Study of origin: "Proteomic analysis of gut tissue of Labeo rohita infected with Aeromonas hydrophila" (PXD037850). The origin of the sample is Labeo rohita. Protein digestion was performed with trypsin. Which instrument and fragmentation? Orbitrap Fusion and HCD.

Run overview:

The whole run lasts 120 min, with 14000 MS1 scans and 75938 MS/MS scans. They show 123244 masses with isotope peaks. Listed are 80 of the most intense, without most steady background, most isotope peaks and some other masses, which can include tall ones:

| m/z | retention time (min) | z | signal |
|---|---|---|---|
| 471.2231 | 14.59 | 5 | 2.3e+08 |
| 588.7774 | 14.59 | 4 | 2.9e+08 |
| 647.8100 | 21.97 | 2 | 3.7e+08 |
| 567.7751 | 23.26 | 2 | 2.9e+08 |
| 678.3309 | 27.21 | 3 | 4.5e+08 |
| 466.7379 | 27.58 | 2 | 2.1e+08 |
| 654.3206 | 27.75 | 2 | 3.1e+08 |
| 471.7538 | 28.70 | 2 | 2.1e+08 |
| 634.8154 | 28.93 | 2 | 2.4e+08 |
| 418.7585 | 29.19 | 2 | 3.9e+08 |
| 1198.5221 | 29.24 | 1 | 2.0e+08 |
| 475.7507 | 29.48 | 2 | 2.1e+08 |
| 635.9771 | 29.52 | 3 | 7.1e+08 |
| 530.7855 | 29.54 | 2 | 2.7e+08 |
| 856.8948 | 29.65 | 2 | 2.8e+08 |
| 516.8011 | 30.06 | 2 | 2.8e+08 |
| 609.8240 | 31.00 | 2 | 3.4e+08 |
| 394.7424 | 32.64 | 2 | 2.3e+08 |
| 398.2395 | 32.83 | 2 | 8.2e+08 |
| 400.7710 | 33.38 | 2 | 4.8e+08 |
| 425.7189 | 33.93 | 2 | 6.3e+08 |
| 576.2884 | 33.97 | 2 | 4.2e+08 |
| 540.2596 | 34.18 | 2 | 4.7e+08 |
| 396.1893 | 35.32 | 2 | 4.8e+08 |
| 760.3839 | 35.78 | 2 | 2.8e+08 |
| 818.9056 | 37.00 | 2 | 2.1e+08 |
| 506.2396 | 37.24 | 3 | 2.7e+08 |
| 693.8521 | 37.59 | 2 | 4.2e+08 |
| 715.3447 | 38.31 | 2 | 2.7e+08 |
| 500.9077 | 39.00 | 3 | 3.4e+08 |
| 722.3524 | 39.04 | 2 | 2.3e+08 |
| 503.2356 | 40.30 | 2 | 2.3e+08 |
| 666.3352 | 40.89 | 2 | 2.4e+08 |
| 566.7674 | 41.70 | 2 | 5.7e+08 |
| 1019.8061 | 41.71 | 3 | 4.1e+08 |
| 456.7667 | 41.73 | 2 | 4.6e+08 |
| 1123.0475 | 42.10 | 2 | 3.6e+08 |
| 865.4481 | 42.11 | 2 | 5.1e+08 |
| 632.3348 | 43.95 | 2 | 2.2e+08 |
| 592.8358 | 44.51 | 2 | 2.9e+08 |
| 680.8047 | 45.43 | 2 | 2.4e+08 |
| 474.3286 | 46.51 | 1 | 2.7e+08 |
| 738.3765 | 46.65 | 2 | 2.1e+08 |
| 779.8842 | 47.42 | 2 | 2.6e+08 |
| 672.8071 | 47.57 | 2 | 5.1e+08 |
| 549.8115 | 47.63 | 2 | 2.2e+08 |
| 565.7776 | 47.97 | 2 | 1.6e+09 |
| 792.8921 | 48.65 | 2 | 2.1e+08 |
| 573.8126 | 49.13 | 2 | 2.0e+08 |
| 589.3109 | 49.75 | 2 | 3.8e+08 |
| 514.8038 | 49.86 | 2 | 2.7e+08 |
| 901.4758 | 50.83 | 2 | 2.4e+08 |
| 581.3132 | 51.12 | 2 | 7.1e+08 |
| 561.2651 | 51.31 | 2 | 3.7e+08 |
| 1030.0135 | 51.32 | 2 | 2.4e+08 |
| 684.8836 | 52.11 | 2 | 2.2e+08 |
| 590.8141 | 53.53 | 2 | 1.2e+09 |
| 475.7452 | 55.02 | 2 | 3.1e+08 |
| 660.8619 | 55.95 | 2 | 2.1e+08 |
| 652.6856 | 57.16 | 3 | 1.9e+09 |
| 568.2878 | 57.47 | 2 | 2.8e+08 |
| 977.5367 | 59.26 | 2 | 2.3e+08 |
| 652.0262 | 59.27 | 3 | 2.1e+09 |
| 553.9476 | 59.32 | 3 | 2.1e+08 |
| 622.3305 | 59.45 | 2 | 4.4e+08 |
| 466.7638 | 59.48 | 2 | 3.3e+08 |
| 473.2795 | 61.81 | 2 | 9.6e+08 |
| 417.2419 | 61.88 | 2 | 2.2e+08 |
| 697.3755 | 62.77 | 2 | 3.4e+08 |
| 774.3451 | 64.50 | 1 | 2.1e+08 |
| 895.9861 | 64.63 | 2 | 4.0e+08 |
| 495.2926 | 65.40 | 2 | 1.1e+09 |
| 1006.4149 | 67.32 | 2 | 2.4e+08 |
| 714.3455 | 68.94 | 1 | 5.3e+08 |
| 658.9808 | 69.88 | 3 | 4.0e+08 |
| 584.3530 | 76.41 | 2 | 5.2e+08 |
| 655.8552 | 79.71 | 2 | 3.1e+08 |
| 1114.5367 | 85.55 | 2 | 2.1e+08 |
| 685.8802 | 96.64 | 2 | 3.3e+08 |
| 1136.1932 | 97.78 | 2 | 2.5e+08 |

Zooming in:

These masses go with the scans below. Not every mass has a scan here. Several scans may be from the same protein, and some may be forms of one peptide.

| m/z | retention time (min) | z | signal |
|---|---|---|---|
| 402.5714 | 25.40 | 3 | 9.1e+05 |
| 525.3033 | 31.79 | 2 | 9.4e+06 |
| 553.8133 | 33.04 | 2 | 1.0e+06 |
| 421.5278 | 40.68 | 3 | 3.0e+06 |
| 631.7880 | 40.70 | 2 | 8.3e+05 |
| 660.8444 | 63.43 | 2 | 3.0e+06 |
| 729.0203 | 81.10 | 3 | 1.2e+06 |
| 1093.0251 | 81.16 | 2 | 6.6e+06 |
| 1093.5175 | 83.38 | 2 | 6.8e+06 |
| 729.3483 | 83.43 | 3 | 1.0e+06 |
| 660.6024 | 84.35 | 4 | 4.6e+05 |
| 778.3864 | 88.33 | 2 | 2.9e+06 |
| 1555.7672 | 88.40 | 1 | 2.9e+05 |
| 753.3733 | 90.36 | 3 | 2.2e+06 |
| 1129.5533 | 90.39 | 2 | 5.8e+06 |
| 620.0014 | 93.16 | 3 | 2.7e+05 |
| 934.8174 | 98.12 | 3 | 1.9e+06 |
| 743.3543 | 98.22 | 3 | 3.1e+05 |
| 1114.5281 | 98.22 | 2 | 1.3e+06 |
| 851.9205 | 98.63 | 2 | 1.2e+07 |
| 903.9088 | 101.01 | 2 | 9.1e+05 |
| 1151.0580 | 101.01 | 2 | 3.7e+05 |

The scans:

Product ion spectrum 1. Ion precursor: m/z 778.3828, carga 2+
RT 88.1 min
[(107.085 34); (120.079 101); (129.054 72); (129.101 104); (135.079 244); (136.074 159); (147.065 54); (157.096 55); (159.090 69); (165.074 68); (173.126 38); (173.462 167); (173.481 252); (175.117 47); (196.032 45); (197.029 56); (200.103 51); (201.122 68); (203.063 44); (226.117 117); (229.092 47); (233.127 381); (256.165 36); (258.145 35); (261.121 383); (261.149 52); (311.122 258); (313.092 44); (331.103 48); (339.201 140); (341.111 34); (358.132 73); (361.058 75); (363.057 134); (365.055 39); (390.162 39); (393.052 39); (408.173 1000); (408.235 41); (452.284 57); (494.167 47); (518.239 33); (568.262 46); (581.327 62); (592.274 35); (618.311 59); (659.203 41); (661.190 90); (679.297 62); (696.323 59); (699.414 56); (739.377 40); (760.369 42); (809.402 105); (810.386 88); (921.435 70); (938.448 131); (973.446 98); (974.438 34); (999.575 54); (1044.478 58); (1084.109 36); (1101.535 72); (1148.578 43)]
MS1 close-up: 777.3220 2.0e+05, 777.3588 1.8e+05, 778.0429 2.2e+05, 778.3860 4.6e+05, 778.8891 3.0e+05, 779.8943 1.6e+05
Call: NNEPQLLEPIPYE
Certainty: confident, 99%
Close rivals: none found
Fragment ions: 136.074 (Imm-Y), 229.092 (b2+), 311.122 (y2+), 339.201 (int(PQL)), 341.111 (b3-NH3+), 358.132 (b3+), 390.162 (y3-H2O+), 408.173 (y3+), 452.284 (int(PQLL)), 581.327 (int(PQLLE)), 618.311 (y5+), 679.297 (b6-NH3+), 696.323 (b6+), 809.402 (b7+), 921.435 (b8-NH3+), 938.448 (b8+), 1148.578 (b10+)

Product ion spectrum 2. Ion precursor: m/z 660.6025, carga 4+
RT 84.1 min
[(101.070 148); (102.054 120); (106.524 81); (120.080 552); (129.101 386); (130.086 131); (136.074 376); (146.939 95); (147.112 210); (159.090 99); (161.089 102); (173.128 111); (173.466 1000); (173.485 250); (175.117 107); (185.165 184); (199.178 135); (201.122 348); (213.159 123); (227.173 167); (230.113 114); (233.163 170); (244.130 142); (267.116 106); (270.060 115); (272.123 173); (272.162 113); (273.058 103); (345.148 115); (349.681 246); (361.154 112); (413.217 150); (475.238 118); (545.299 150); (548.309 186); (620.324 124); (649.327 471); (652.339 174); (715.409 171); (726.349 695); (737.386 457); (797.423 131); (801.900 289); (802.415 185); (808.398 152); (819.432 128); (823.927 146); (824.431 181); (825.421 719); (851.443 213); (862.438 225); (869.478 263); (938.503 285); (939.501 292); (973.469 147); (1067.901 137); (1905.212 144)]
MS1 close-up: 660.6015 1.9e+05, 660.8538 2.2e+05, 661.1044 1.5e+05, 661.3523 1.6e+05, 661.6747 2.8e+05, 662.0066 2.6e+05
Call: VIHDNFVIVEGLM[Oxidation]STVHAITATQK
Certainty: probable, 90%
Close rivals: none found
Fragment ions: 101.070 (Imm-Q), 102.054 (Imm-E), 120.080 (Imm-F), 129.101 (y1-H2O+), 130.086 (y1-NH3+), 147.112 (y1+), 185.165 (a2+), 213.159 (b2+), 413.217 (b7++), 548.309 (y5+), 652.339 (y12++), 715.409 (y7-NH3+), 726.349 (b6+), 737.386 (y14++), 797.423 (a7+), 801.900 (y15++), 808.398 (b7-NH3+), 825.421 (b7+), 851.443 (y16++), 869.478 (y8+), 938.503 (b8+), 939.501 (b8+ M+1)

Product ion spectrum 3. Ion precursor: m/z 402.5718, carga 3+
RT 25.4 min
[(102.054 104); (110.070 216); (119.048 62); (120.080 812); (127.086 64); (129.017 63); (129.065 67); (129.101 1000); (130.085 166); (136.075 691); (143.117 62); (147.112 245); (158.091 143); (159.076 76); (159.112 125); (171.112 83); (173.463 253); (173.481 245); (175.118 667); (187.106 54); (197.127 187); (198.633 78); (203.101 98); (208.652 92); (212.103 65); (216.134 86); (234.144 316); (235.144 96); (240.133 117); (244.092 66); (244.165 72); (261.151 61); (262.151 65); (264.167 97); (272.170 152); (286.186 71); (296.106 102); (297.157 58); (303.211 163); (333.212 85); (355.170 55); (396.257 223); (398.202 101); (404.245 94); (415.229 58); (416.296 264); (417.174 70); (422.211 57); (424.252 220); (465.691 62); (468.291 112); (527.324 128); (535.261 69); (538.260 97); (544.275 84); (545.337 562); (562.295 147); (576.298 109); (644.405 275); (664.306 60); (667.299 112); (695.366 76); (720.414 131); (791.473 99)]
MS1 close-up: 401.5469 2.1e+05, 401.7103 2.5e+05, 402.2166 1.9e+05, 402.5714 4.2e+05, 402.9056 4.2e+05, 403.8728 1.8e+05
Call: KQGTFVELKR
Certainty: confident, 99%
Close rivals: none found
Fragment ions: 102.054 (Imm-E), 120.080 (b2-H2O++), 158.091 (y1-NH3+), 175.118 (y1+), 208.652 (y3++), 240.133 (b2-NH3+), 264.167 (y4-H2O++), 286.186 (a3+), 297.157 (b3-NH3+), 303.211 (y2+), 398.202 (b4-NH3+), 415.229 (b4+), 416.296 (y3+), 527.324 (y4-H2O+), 545.337 (y4+), 562.295 (b5+), 644.405 (y5+), 791.473 (y6+)

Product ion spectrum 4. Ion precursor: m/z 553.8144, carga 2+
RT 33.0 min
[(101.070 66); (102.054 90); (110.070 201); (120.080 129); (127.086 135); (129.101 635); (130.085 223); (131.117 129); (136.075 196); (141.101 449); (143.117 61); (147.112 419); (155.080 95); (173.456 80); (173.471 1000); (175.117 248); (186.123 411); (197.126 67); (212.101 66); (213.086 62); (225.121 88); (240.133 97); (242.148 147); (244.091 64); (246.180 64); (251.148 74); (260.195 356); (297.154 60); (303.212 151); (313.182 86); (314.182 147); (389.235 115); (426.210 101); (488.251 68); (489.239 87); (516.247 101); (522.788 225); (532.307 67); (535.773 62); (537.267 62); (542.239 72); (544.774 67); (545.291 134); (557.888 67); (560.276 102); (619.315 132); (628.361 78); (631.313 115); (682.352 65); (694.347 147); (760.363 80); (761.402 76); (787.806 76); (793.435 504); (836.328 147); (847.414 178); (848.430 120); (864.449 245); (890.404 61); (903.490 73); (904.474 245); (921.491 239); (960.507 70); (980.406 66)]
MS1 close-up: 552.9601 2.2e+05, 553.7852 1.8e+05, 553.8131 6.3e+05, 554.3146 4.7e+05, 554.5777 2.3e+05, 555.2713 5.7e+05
Call: [Carbamidomethyl]-KQGTFVELK
Certainty: possible, 60%
Close rivals: K[Carbamidomethyl]QGTFVELK - unlikely, 25%
The peaks do not settle the modification site.
Fragment ions (top candidate): 101.070 (Imm-Q), 102.054 (Imm-E), 120.080 (Imm-F), 129.101 (y1-H2O+), 130.085 (y1-NH3+), 147.112 (y1+), 186.123 (b1+), 260.195 (y2+), 297.154 (b2-NH3+), 314.182 (b2+), 389.235 (y3+), 545.291 (precursor-NH3++), 619.315 (b5+), 793.435 (y7+), 847.414 (b7+), 903.490 (y8-H2O+), 904.474 (y8-NH3+), 921.491 (y8+), 960.507 (b8+)

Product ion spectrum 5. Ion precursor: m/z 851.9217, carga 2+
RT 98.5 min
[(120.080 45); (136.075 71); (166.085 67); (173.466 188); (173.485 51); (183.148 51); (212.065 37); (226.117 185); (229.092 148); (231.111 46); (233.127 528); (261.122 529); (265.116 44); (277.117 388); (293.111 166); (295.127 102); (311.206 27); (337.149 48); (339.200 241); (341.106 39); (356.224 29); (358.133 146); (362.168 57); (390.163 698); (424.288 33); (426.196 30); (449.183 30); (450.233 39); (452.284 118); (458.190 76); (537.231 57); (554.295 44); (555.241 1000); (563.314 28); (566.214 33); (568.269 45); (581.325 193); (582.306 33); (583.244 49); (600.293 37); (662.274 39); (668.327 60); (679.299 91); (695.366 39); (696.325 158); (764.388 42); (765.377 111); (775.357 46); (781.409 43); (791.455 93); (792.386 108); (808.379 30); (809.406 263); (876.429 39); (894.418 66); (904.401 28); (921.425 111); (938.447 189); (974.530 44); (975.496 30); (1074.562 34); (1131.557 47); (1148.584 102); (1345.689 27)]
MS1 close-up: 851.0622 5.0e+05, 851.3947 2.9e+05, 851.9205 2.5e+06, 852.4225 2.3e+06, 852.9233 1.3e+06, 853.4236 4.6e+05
Relative to scan 1, the neutral mass is about 147.08 Da heavier. Shared peaks include that scan's b2+, b3+, b6+, b7+, b8+ and b10+. Moved by the same mass: scan 1's y2+ to 458.190 (y3+ here), y3+ to 555.241 (y4+ here), y5+ to 765.377 (y6+ here).
Call: NNEPQLLEPIPYEF
Certainty: confident, 99%
Close rivals: none found
Fragment ions: 120.080 (Imm-F), 136.075 (Imm-Y), 166.085 (y1+), 212.065 (b2-NH3+), 226.117 (int(PQ)), 229.092 (b2+), 233.127 (int(PY-CO)), 261.122 (int(PY)), 265.116 (int(YE-CO)), 277.117 (y2-H2O+), 293.111 (int(YE)), 295.127 (y2+), 339.200 (int(PQL)), 341.106 (b3-NH3+), 358.133 (b3+), 390.163 (int(PYE)), 452.284 (int(PQLL)), 458.190 (y3+), 537.231 (y4-H2O+), 555.241 (y4+), 566.214 (b5-NH3+), 581.325 (int(PQLLE)), 583.244 (b5+), 668.327 (y5+), 679.299 (b6-NH3+), 696.325 (b6+), 765.377 (y6+), 792.386 (b7-NH3+), 809.406 (b7+), 894.418 (y7+), 921.425 (b8-NH3+), 938.447 (b8+), 1131.557 (b10-NH3+), 1148.584 (b10+), 1345.689 (y11+)

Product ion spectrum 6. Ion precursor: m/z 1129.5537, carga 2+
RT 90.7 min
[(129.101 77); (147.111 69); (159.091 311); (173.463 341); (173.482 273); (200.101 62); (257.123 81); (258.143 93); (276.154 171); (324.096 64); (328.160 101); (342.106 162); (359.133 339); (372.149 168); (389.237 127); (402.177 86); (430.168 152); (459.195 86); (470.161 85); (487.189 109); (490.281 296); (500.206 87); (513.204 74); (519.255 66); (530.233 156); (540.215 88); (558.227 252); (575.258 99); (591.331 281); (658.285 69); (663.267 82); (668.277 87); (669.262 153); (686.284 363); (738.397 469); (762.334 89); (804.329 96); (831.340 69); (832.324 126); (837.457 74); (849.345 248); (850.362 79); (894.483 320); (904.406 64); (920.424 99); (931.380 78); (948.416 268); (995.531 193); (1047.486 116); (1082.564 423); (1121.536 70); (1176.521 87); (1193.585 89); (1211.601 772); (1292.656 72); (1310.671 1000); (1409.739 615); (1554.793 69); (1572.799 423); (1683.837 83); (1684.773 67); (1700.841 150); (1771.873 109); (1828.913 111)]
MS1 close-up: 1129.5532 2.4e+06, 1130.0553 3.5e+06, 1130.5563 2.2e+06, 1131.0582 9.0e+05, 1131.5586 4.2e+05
Call: WGDAGAQYVVESTGVFTTIEK
Certainty: confident, 99%
Close rivals: none found
Fragment ions: 129.101 (y1-H2O+), 147.111 (y1+), 159.091 (Imm-W), 200.101 (int(AQ)), 257.123 (int(GAQ)), 258.143 (y2-H2O+), 276.154 (y2+), 328.160 (int(AGAQ)), 359.133 (b3+), 389.237 (y3+), 402.177 (a4+), 430.168 (b4+), 459.195 (a5+), 487.189 (b5+), 490.281 (y4+), 530.233 (a6+), 540.215 (b6-H2O+), 558.227 (b6+), 591.331 (y5+), 658.285 (a7+), 668.277 (b7-H2O+), 669.262 (b7-NH3+), 686.284 (b7+), 738.397 (y6+), 831.340 (b8-H2O+), 832.324 (b8-NH3+), 837.457 (y7+), 849.345 (b8+), 894.483 (y8+), 920.424 (a9+), 931.380 (b9-NH3+), 948.416 (b9+), 995.531 (y9+), 1047.486 (b10+), 1082.564 (y10+), 1176.521 (b11+), 1193.585 (y11-H2O+), 1211.601 (y11+), 1292.656 (y12-H2O+), 1310.671 (y12+), 1409.739 (y13+), 1554.793 (y14-H2O+), 1572.799 (y14+), 1683.837 (y15-NH3+), 1700.841 (y15+), 1828.913 (y17+)

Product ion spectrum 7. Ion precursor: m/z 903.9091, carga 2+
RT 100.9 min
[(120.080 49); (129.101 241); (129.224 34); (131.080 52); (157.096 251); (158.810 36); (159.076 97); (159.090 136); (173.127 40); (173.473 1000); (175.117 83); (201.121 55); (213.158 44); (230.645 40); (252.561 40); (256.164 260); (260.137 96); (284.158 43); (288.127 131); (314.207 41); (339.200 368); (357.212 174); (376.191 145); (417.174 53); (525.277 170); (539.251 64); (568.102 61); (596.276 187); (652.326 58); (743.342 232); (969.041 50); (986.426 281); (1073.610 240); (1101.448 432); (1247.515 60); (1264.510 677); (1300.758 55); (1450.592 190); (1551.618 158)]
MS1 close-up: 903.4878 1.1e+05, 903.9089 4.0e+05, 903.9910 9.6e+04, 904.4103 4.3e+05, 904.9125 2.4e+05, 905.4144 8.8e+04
Call: [Carbamyl]-LVTWYDNEFGYSNR
Certainty: probable, 90%
Close rivals: none found
Fragment ions: 120.080 (Imm-F), 129.101 (a1+), 157.096 (b1+), 159.090 (Imm-W), 173.127 (int(VT-CO)), 175.117 (y1+), 201.121 (int(VT)), 256.164 (b2+), 339.200 (b3-H2O+), 357.212 (b3+), 376.191 (y3+), 525.277 (b4-H2O+), 539.251 (y4+), 596.276 (y5+), 743.342 (y6+), 986.426 (y8+), 1101.448 (y9+), 1264.510 (y10+), 1450.592 (y11+), 1551.618 (y12+)

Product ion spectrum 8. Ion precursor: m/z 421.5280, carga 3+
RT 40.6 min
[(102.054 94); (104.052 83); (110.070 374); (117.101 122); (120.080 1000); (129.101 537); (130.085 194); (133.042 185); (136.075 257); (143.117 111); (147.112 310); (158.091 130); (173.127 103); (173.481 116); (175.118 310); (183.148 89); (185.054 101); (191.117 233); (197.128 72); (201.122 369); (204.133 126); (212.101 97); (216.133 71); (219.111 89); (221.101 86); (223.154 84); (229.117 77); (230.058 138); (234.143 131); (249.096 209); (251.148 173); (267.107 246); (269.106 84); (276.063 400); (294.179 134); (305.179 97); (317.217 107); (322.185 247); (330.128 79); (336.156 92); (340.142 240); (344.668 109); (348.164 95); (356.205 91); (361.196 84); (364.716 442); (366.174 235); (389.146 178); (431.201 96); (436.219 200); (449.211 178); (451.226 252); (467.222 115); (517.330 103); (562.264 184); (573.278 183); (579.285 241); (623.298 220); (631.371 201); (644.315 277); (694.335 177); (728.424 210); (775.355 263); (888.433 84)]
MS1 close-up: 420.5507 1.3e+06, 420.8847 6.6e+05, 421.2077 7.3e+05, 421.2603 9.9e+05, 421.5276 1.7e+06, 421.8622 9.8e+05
Call: VC[Carbamidomethyl]DLMAHMASK
Certainty: confident, 99%
Close rivals: none found
Fragment ions: 104.052 (Imm-M), 110.070 (Imm-H), 129.101 (y1-H2O+), 130.085 (y1-NH3+), 133.042 (Imm-C(cam)), 147.112 (y1+), 216.133 (y2-H2O+), 234.143 (y2+), 305.179 (y3+), 436.219 (y4+), 573.278 (y5+), 644.315 (y6+), 775.355 (y7+), 888.433 (y8+)
Likely also present: EHVTLTQEFR, charge 3, m/z 420.55; its peaks: 175.118 (y1+), 267.107 (b2+), 322.185 (y2+), 366.174 (b3+), 451.226 (y3+), 467.222 (b4+), 579.285 (y4+)

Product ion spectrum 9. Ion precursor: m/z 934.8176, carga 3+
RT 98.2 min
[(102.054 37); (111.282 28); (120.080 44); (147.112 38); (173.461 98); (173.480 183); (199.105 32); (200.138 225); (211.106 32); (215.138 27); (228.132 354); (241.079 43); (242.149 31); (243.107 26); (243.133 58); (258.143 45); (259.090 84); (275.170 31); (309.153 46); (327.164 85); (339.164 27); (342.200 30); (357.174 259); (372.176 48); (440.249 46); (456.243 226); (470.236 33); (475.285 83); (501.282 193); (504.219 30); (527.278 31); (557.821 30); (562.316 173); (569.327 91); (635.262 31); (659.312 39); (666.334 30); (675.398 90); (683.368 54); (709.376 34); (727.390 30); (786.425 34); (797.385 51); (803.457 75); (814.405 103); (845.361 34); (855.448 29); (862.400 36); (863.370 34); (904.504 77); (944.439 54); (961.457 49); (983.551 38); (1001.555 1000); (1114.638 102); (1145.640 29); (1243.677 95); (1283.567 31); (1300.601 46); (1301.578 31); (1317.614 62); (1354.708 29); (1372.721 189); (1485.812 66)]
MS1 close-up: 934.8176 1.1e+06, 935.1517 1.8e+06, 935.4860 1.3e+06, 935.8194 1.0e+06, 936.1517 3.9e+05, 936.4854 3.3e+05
Call: NLEVLNMFNNQIEELPTQISSLQK
Certainty: confident, 99%
Close rivals: none found
Fragment ions: 102.054 (Imm-E), 120.080 (Imm-F), 147.112 (y1+), 199.105 (int(PT)), 200.138 (a2+), 211.106 (b2-NH3+), 215.138 (int(LE-CO)), 228.132 (b2+), 241.079 (int(EE-H2O)), 242.149 (int(QI)), 243.107 (int(NQ)), 243.133 (int(LE)), 258.143 (y2-NH3+), 259.090 (int(EE)), 275.170 (y2+), 309.153 (int(PTQ-H2O)), 327.164 (int(PTQ)), 339.164 (b3-H2O+), 342.200 (int(LEV)), 357.174 (b3+), 372.176 (int(IEE)), 440.249 (int(LPTQ)), 456.243 (b4+), 470.236 (int(NNQI)), 475.285 (y4+), 501.282 (y9++), 504.219 (int(FNNQ)), 527.278 (int(PTQIS)), 557.821 (y10++), 562.316 (y5+), 569.327 (b5+), 666.334 (b6-NH3+), 675.398 (y6+), 683.368 (b6+), 786.425 (y7-NH3+), 797.385 (b7-NH3+), 803.457 (y7+), 814.405 (b7+), 855.448 (y15-H2O++), 904.504 (y8+), 944.439 (b8-NH3+), 983.551 (y9-H2O+), 1001.555 (y9+), 1114.638 (y10+), 1243.677 (y11+), 1300.601 (b11-NH3+), 1317.614 (b11+), 1354.708 (y12-H2O+), 1372.721 (y12+), 1485.812 (y13+)

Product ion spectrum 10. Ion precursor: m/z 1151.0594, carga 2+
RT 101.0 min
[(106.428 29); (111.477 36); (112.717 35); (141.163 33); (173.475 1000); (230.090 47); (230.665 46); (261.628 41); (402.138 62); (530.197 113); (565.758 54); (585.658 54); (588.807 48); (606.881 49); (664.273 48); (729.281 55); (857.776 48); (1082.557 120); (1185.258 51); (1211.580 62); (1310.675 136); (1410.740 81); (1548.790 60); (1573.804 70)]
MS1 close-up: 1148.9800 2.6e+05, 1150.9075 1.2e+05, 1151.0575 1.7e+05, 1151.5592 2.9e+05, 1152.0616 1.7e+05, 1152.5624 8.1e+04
Call: [Carbamyl]-WGDAGAQYVVESTGVFTTIEK
Certainty: possible, 40%
Close rivals: none found
Fragment ions: 230.090 (b1+), 402.138 (b3+), 530.197 (b5+), 729.281 (b7+), 1082.557 (y10+), 1310.675 (y12+)

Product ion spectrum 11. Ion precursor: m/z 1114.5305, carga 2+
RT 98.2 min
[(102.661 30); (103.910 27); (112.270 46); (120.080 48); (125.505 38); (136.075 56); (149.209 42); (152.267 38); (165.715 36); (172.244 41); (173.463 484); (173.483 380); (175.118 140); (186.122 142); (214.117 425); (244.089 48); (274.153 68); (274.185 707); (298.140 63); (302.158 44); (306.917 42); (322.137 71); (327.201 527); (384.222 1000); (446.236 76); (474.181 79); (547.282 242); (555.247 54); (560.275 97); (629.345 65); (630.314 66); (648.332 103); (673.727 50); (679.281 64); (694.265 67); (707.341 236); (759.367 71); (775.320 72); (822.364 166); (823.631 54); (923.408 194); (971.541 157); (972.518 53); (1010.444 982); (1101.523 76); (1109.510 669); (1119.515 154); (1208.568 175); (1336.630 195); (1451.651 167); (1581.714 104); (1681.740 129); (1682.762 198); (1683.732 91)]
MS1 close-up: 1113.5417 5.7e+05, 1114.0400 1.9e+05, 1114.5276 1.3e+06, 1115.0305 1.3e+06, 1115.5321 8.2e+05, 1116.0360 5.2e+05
Call: [Carbamyl]-GILGYTEDQVVSTDFNGDVR
Certainty: probable, 90%
Close rivals: none found
Fragment ions: 120.080 (Imm-F), 136.075 (Imm-Y), 175.118 (y1+), 186.122 (a2+), 214.117 (b2+), 244.089 (int(DQ)), 274.185 (y2+), 322.137 (int(GYT)), 327.201 (b3+), 384.222 (b4+), 446.236 (y4+), 474.181 (int(TEDQ)), 547.282 (b5+), 560.275 (y5+), 630.314 (b6-H2O+), 648.332 (b6+), 707.341 (y6+), 759.367 (b7-H2O+), 822.364 (y7+), 923.408 (y8+), 1010.444 (y9+), 1101.523 (b10-H2O+), 1109.510 (y10+), 1119.515 (b10+), 1208.568 (y11+), 1336.630 (y12+), 1451.651 (y13+), 1681.740 (y15+)

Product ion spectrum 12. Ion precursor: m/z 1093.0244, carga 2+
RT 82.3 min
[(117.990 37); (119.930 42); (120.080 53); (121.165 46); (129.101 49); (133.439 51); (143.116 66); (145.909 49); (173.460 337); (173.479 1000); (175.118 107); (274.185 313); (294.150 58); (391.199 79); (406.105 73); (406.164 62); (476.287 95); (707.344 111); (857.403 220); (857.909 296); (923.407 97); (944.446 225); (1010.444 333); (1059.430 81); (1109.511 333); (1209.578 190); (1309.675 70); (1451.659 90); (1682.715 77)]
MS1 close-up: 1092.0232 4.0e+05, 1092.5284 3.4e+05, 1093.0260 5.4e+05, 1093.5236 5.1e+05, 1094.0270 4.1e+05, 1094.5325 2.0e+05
Relative to scan 11, the neutral mass is about 43.01 Da lighter. The peaks in common include that scan's y1+, y2+, y6+, y8+, y9+, y10+ and y13+.
Call: GILGYTEDQVVSTDFNGDVR
Certainty: probable, 90%
Close rivals: none found
Fragment ions: 120.080 (Imm-F), 143.116 (a2+), 175.118 (y1+), 274.185 (y2+), 707.344 (y6+), 923.407 (y8+), 1010.444 (y9+), 1109.511 (y10+), 1451.659 (y13+)

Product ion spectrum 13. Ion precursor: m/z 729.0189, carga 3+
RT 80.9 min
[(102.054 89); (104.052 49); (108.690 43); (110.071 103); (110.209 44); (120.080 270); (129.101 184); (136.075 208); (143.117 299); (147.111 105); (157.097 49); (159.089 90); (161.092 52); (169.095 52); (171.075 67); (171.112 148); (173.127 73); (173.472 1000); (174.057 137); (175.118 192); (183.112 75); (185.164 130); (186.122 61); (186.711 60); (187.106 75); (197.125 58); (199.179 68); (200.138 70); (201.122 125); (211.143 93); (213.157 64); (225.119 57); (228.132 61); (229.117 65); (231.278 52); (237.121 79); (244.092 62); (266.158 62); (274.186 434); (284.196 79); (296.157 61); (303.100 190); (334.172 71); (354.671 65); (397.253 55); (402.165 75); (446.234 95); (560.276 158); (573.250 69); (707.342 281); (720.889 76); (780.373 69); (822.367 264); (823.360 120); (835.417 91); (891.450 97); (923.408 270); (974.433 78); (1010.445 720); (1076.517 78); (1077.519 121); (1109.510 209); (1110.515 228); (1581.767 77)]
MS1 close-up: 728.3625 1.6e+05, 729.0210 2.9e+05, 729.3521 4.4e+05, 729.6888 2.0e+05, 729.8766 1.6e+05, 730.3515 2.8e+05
Same neutral mass as scan 12, at another charge. Shared peaks include that scan's y1+, y2+, y6+, y8+, y9+ and y10+.
Call: GILGYTEDQVVSTDFNGDVR
Certainty: confident, 99%
Close rivals: none found
Fragment ions: 102.054 (Imm-E), 120.080 (Imm-F), 136.075 (Imm-Y), 143.117 (a2+), 169.095 (int(VS-H2O)), 171.112 (b2+), 175.118 (y1+), 187.106 (int(VS)), 200.138 (int(QV-CO)), 228.132 (int(QV)), 244.092 (int(DQ)), 274.186 (y2+), 284.196 (b3+), 334.172 (int(LGY)), 446.234 (y4+), 560.276 (y5+), 707.342 (y6+), 822.367 (y7+), 923.408 (y8+), 1010.445 (y9+), 1076.517 (b10+), 1109.510 (y10+), 1110.515 (y10+ M+1)

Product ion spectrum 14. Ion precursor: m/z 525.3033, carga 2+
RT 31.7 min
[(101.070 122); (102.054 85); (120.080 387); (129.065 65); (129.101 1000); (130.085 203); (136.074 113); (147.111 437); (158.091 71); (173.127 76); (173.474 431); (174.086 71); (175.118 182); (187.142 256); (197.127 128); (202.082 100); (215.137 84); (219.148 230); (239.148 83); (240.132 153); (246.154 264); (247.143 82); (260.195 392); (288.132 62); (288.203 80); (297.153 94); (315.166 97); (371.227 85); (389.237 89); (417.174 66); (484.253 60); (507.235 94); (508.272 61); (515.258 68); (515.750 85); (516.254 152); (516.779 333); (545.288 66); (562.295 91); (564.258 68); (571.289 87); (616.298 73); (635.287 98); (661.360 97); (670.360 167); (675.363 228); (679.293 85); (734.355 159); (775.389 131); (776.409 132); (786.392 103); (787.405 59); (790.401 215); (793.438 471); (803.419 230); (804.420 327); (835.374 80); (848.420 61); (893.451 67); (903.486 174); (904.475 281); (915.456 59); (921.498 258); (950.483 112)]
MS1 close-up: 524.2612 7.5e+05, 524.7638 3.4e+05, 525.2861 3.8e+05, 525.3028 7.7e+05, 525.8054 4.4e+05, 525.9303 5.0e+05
Compared with scan 3, this peptide measures about 156.10 Da lighter. Shared peaks include that scan's b5+. Moved by the same mass: scan 3's y2+ to 147.111 (y1+ here), y3+ to 260.195 (y2+ here), y4+ to 389.237 (y3+ here).
Call: KQGTFVELK
Certainty: confident, 99%
Close rivals: none found
Fragment ions: 101.070 (Imm-Q), 102.054 (Imm-E), 120.080 (Imm-F), 129.101 (y1-H2O+), 130.085 (y1-NH3+), 147.111 (y1+), 239.148 (b2-H2O+), 240.132 (b2-NH3+), 260.195 (y2+), 297.153 (b3-NH3+), 371.227 (y3-H2O+), 389.237 (y3+), 562.295 (b5+), 661.360 (b6+), 776.409 (y7-NH3+), 790.401 (b7+), 793.438 (y7+), 903.486 (b8+), 904.475 (y8-NH3+), 921.498 (y8+)

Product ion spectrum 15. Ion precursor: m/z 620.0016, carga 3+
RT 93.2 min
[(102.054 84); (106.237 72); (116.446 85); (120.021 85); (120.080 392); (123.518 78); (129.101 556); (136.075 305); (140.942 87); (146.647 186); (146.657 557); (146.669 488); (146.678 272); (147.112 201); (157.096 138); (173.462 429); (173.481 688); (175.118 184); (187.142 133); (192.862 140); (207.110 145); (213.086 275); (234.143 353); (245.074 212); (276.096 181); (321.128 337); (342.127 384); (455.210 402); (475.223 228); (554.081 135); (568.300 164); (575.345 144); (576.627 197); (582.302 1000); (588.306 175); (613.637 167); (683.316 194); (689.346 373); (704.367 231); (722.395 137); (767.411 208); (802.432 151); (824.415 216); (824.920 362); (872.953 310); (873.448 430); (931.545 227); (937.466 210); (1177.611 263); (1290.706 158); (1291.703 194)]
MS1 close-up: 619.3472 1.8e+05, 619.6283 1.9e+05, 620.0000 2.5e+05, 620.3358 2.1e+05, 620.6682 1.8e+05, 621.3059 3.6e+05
Call: IPDEIIDMVKEEVLSK
Certainty: confident, 99%
Close rivals: none found
Fragment ions: 102.054 (Imm-E), 129.101 (y1-H2O+), 147.112 (y1+), 234.143 (y2+), 455.210 (b4+), 568.300 (b5+), 575.345 (y5+), 582.302 (y15+++), 824.415 (y14++), 824.920 (y14++ M+1), 872.953 (y15++), 873.448 (y15++ M+1), 931.545 (y8+), 1177.611 (y10+), 1290.706 (y11+), 1291.703 (y11+ M+1)

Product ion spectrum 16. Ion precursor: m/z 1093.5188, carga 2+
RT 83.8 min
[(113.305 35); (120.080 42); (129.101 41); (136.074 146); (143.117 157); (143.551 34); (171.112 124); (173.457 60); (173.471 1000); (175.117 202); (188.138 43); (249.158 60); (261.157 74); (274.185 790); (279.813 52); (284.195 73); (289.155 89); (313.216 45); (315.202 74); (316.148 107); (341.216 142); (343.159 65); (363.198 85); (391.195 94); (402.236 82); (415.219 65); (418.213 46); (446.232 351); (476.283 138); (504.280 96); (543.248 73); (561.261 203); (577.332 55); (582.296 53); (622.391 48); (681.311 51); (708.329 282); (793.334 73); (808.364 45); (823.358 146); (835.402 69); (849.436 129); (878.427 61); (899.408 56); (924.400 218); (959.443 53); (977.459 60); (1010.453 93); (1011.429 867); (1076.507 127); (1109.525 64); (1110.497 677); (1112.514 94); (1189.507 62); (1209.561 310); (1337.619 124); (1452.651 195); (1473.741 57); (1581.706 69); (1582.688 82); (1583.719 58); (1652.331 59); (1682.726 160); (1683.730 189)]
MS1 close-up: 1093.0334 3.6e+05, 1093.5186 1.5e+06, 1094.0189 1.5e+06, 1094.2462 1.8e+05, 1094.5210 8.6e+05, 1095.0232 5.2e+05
Relative to scan 13, the neutral mass is about 0.99 Da heavier. The peaks in common include that scan's b2+, b3+, b10+, y1+, y2+ and y4+. Shifted by that mass: scan 13's y5+ to 561.261, y6+ to 708.329, y7+ to 823.358, y8+ to 924.400, y9+ to 1011.429.
Call: GILGYTEDQVVSTDFN[Deamidated]GDVR
Certainty: confident, 99%
Close rivals: none found
Fragment ions: 120.080 (Imm-F), 136.074 (Imm-Y), 143.117 (a2+), 171.112 (b2+), 175.117 (y1+), 274.185 (y2+), 284.195 (b3+), 341.216 (b4+), 343.159 (int(DQV)), 446.232 (y4+), 476.283 (a5+), 504.280 (b5+), 543.248 (y5-H2O+), 561.261 (y5+), 708.329 (y6+), 823.358 (y7+), 924.400 (y8+), 959.443 (b9-H2O+), 977.459 (b9+), 1011.429 (y9+), 1076.507 (b10+), 1110.497 (y10+), 1209.561 (y11+), 1337.619 (y12+), 1452.651 (y13+), 1581.706 (y14+), 1682.726 (y15+), 1683.730 (y15+ M+1)

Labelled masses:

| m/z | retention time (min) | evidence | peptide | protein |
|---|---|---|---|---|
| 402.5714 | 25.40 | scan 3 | KQGTFVELKR | Large ribosomal subunit protein eL21 (A0A498NSE5) |
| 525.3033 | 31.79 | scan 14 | KQGTFVELK | Large ribosomal subunit protein eL21 (A0A498NSE5) |
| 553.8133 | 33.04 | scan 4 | [Carbamidomethyl]-KQGTFVELK (site uncertain) | Large ribosomal subunit protein eL21 (A0A498NSE5) |
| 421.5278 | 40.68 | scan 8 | VC[Carbamidomethyl]DLMAHMASK | glyceraldehyde-3-phosphate dehydrogenase (phosphorylating) (A0A498LYI7) |
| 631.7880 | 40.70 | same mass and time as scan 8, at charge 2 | VC[Carbamidomethyl]DLMAHMASK | glyceraldehyde-3-phosphate dehydrogenase (phosphorylating) (A0A498LYI7) |
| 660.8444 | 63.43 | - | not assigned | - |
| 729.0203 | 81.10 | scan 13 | GILGYTEDQVVSTDFNGDVR | glyceraldehyde-3-phosphate dehydrogenase (phosphorylating) (A0A498LYI7) |
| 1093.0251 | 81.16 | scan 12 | GILGYTEDQVVSTDFNGDVR | glyceraldehyde-3-phosphate dehydrogenase (phosphorylating) (A0A498LYI7) |
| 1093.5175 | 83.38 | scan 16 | GILGYTEDQVVSTDFN[Deamidated]GDVR | glyceraldehyde-3-phosphate dehydrogenase (phosphorylating) (A0A498LYI7) |
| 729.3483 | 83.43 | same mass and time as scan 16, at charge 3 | GILGYTEDQVVSTDFN[Deamidated]GDVR | glyceraldehyde-3-phosphate dehydrogenase (phosphorylating) (A0A498LYI7) |
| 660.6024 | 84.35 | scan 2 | VIHDNFVIVEGLM[Oxidation]STVHAITATQK | glyceraldehyde-3-phosphate dehydrogenase (phosphorylating) (A0A498LYI7) |
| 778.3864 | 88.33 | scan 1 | NNEPQLLEPIPYE | Large ribosomal subunit protein eL21 (A0A498NSE5) |
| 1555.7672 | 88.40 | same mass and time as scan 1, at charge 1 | NNEPQLLEPIPYE | Large ribosomal subunit protein eL21 (A0A498NSE5) |
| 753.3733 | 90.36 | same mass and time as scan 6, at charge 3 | WGDAGAQYVVESTGVFTTIEK | glyceraldehyde-3-phosphate dehydrogenase (phosphorylating) (A0A498LYI7) |
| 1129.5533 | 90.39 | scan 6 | WGDAGAQYVVESTGVFTTIEK | glyceraldehyde-3-phosphate dehydrogenase (phosphorylating) (A0A498LYI7) |
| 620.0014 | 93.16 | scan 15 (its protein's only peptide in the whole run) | IPDEIIDMVKEEVLSK | RNA helicase (A0ABQ8MB02) (rests on one peptide) |
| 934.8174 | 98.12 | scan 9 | NLEVLNMFNNQIEELPTQISSLQK | Ras suppressor protein 1 (A0A498N579) |
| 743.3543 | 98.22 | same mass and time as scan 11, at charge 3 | [Carbamyl]-GILGYTEDQVVSTDFNGDVR | glyceraldehyde-3-phosphate dehydrogenase (phosphorylating) (A0A498LYI7) |
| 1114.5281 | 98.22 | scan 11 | [Carbamyl]-GILGYTEDQVVSTDFNGDVR | glyceraldehyde-3-phosphate dehydrogenase (phosphorylating) (A0A498LYI7) |
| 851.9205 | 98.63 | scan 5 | NNEPQLLEPIPYEF | Large ribosomal subunit protein eL21 (A0A498NSE5) |
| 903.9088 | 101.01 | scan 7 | [Carbamyl]-LVTWYDNEFGYSNR | glyceraldehyde-3-phosphate dehydrogenase (phosphorylating) (A0A498LYI7) |
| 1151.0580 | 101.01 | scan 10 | [Carbamyl]-WGDAGAQYVVESTGVFTTIEK (only a guess) | glyceraldehyde-3-phosphate dehydrogenase (phosphorylating) (A0A498LYI7), if the peptide is right |

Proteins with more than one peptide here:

- Scans 1, 3, 4, 5 and 14: 4 peptides of Large ribosomal subunit protein eL21 (ROHU_014751, A0A498NSE5). These scans cover residues 121-130 and 145-158 of its 160 residues.
- Scans 2, 6, 7, 8, 11, 12, 13 and 16: 5 peptides of glyceraldehyde-3-phosphate dehydrogenase (phosphorylating) (ROHU_010880, A0A498LYI7). These scans cover residues 256-276, 332-355, 441-460 and 479-503 of its 504 residues. Scan 10 may belong here too.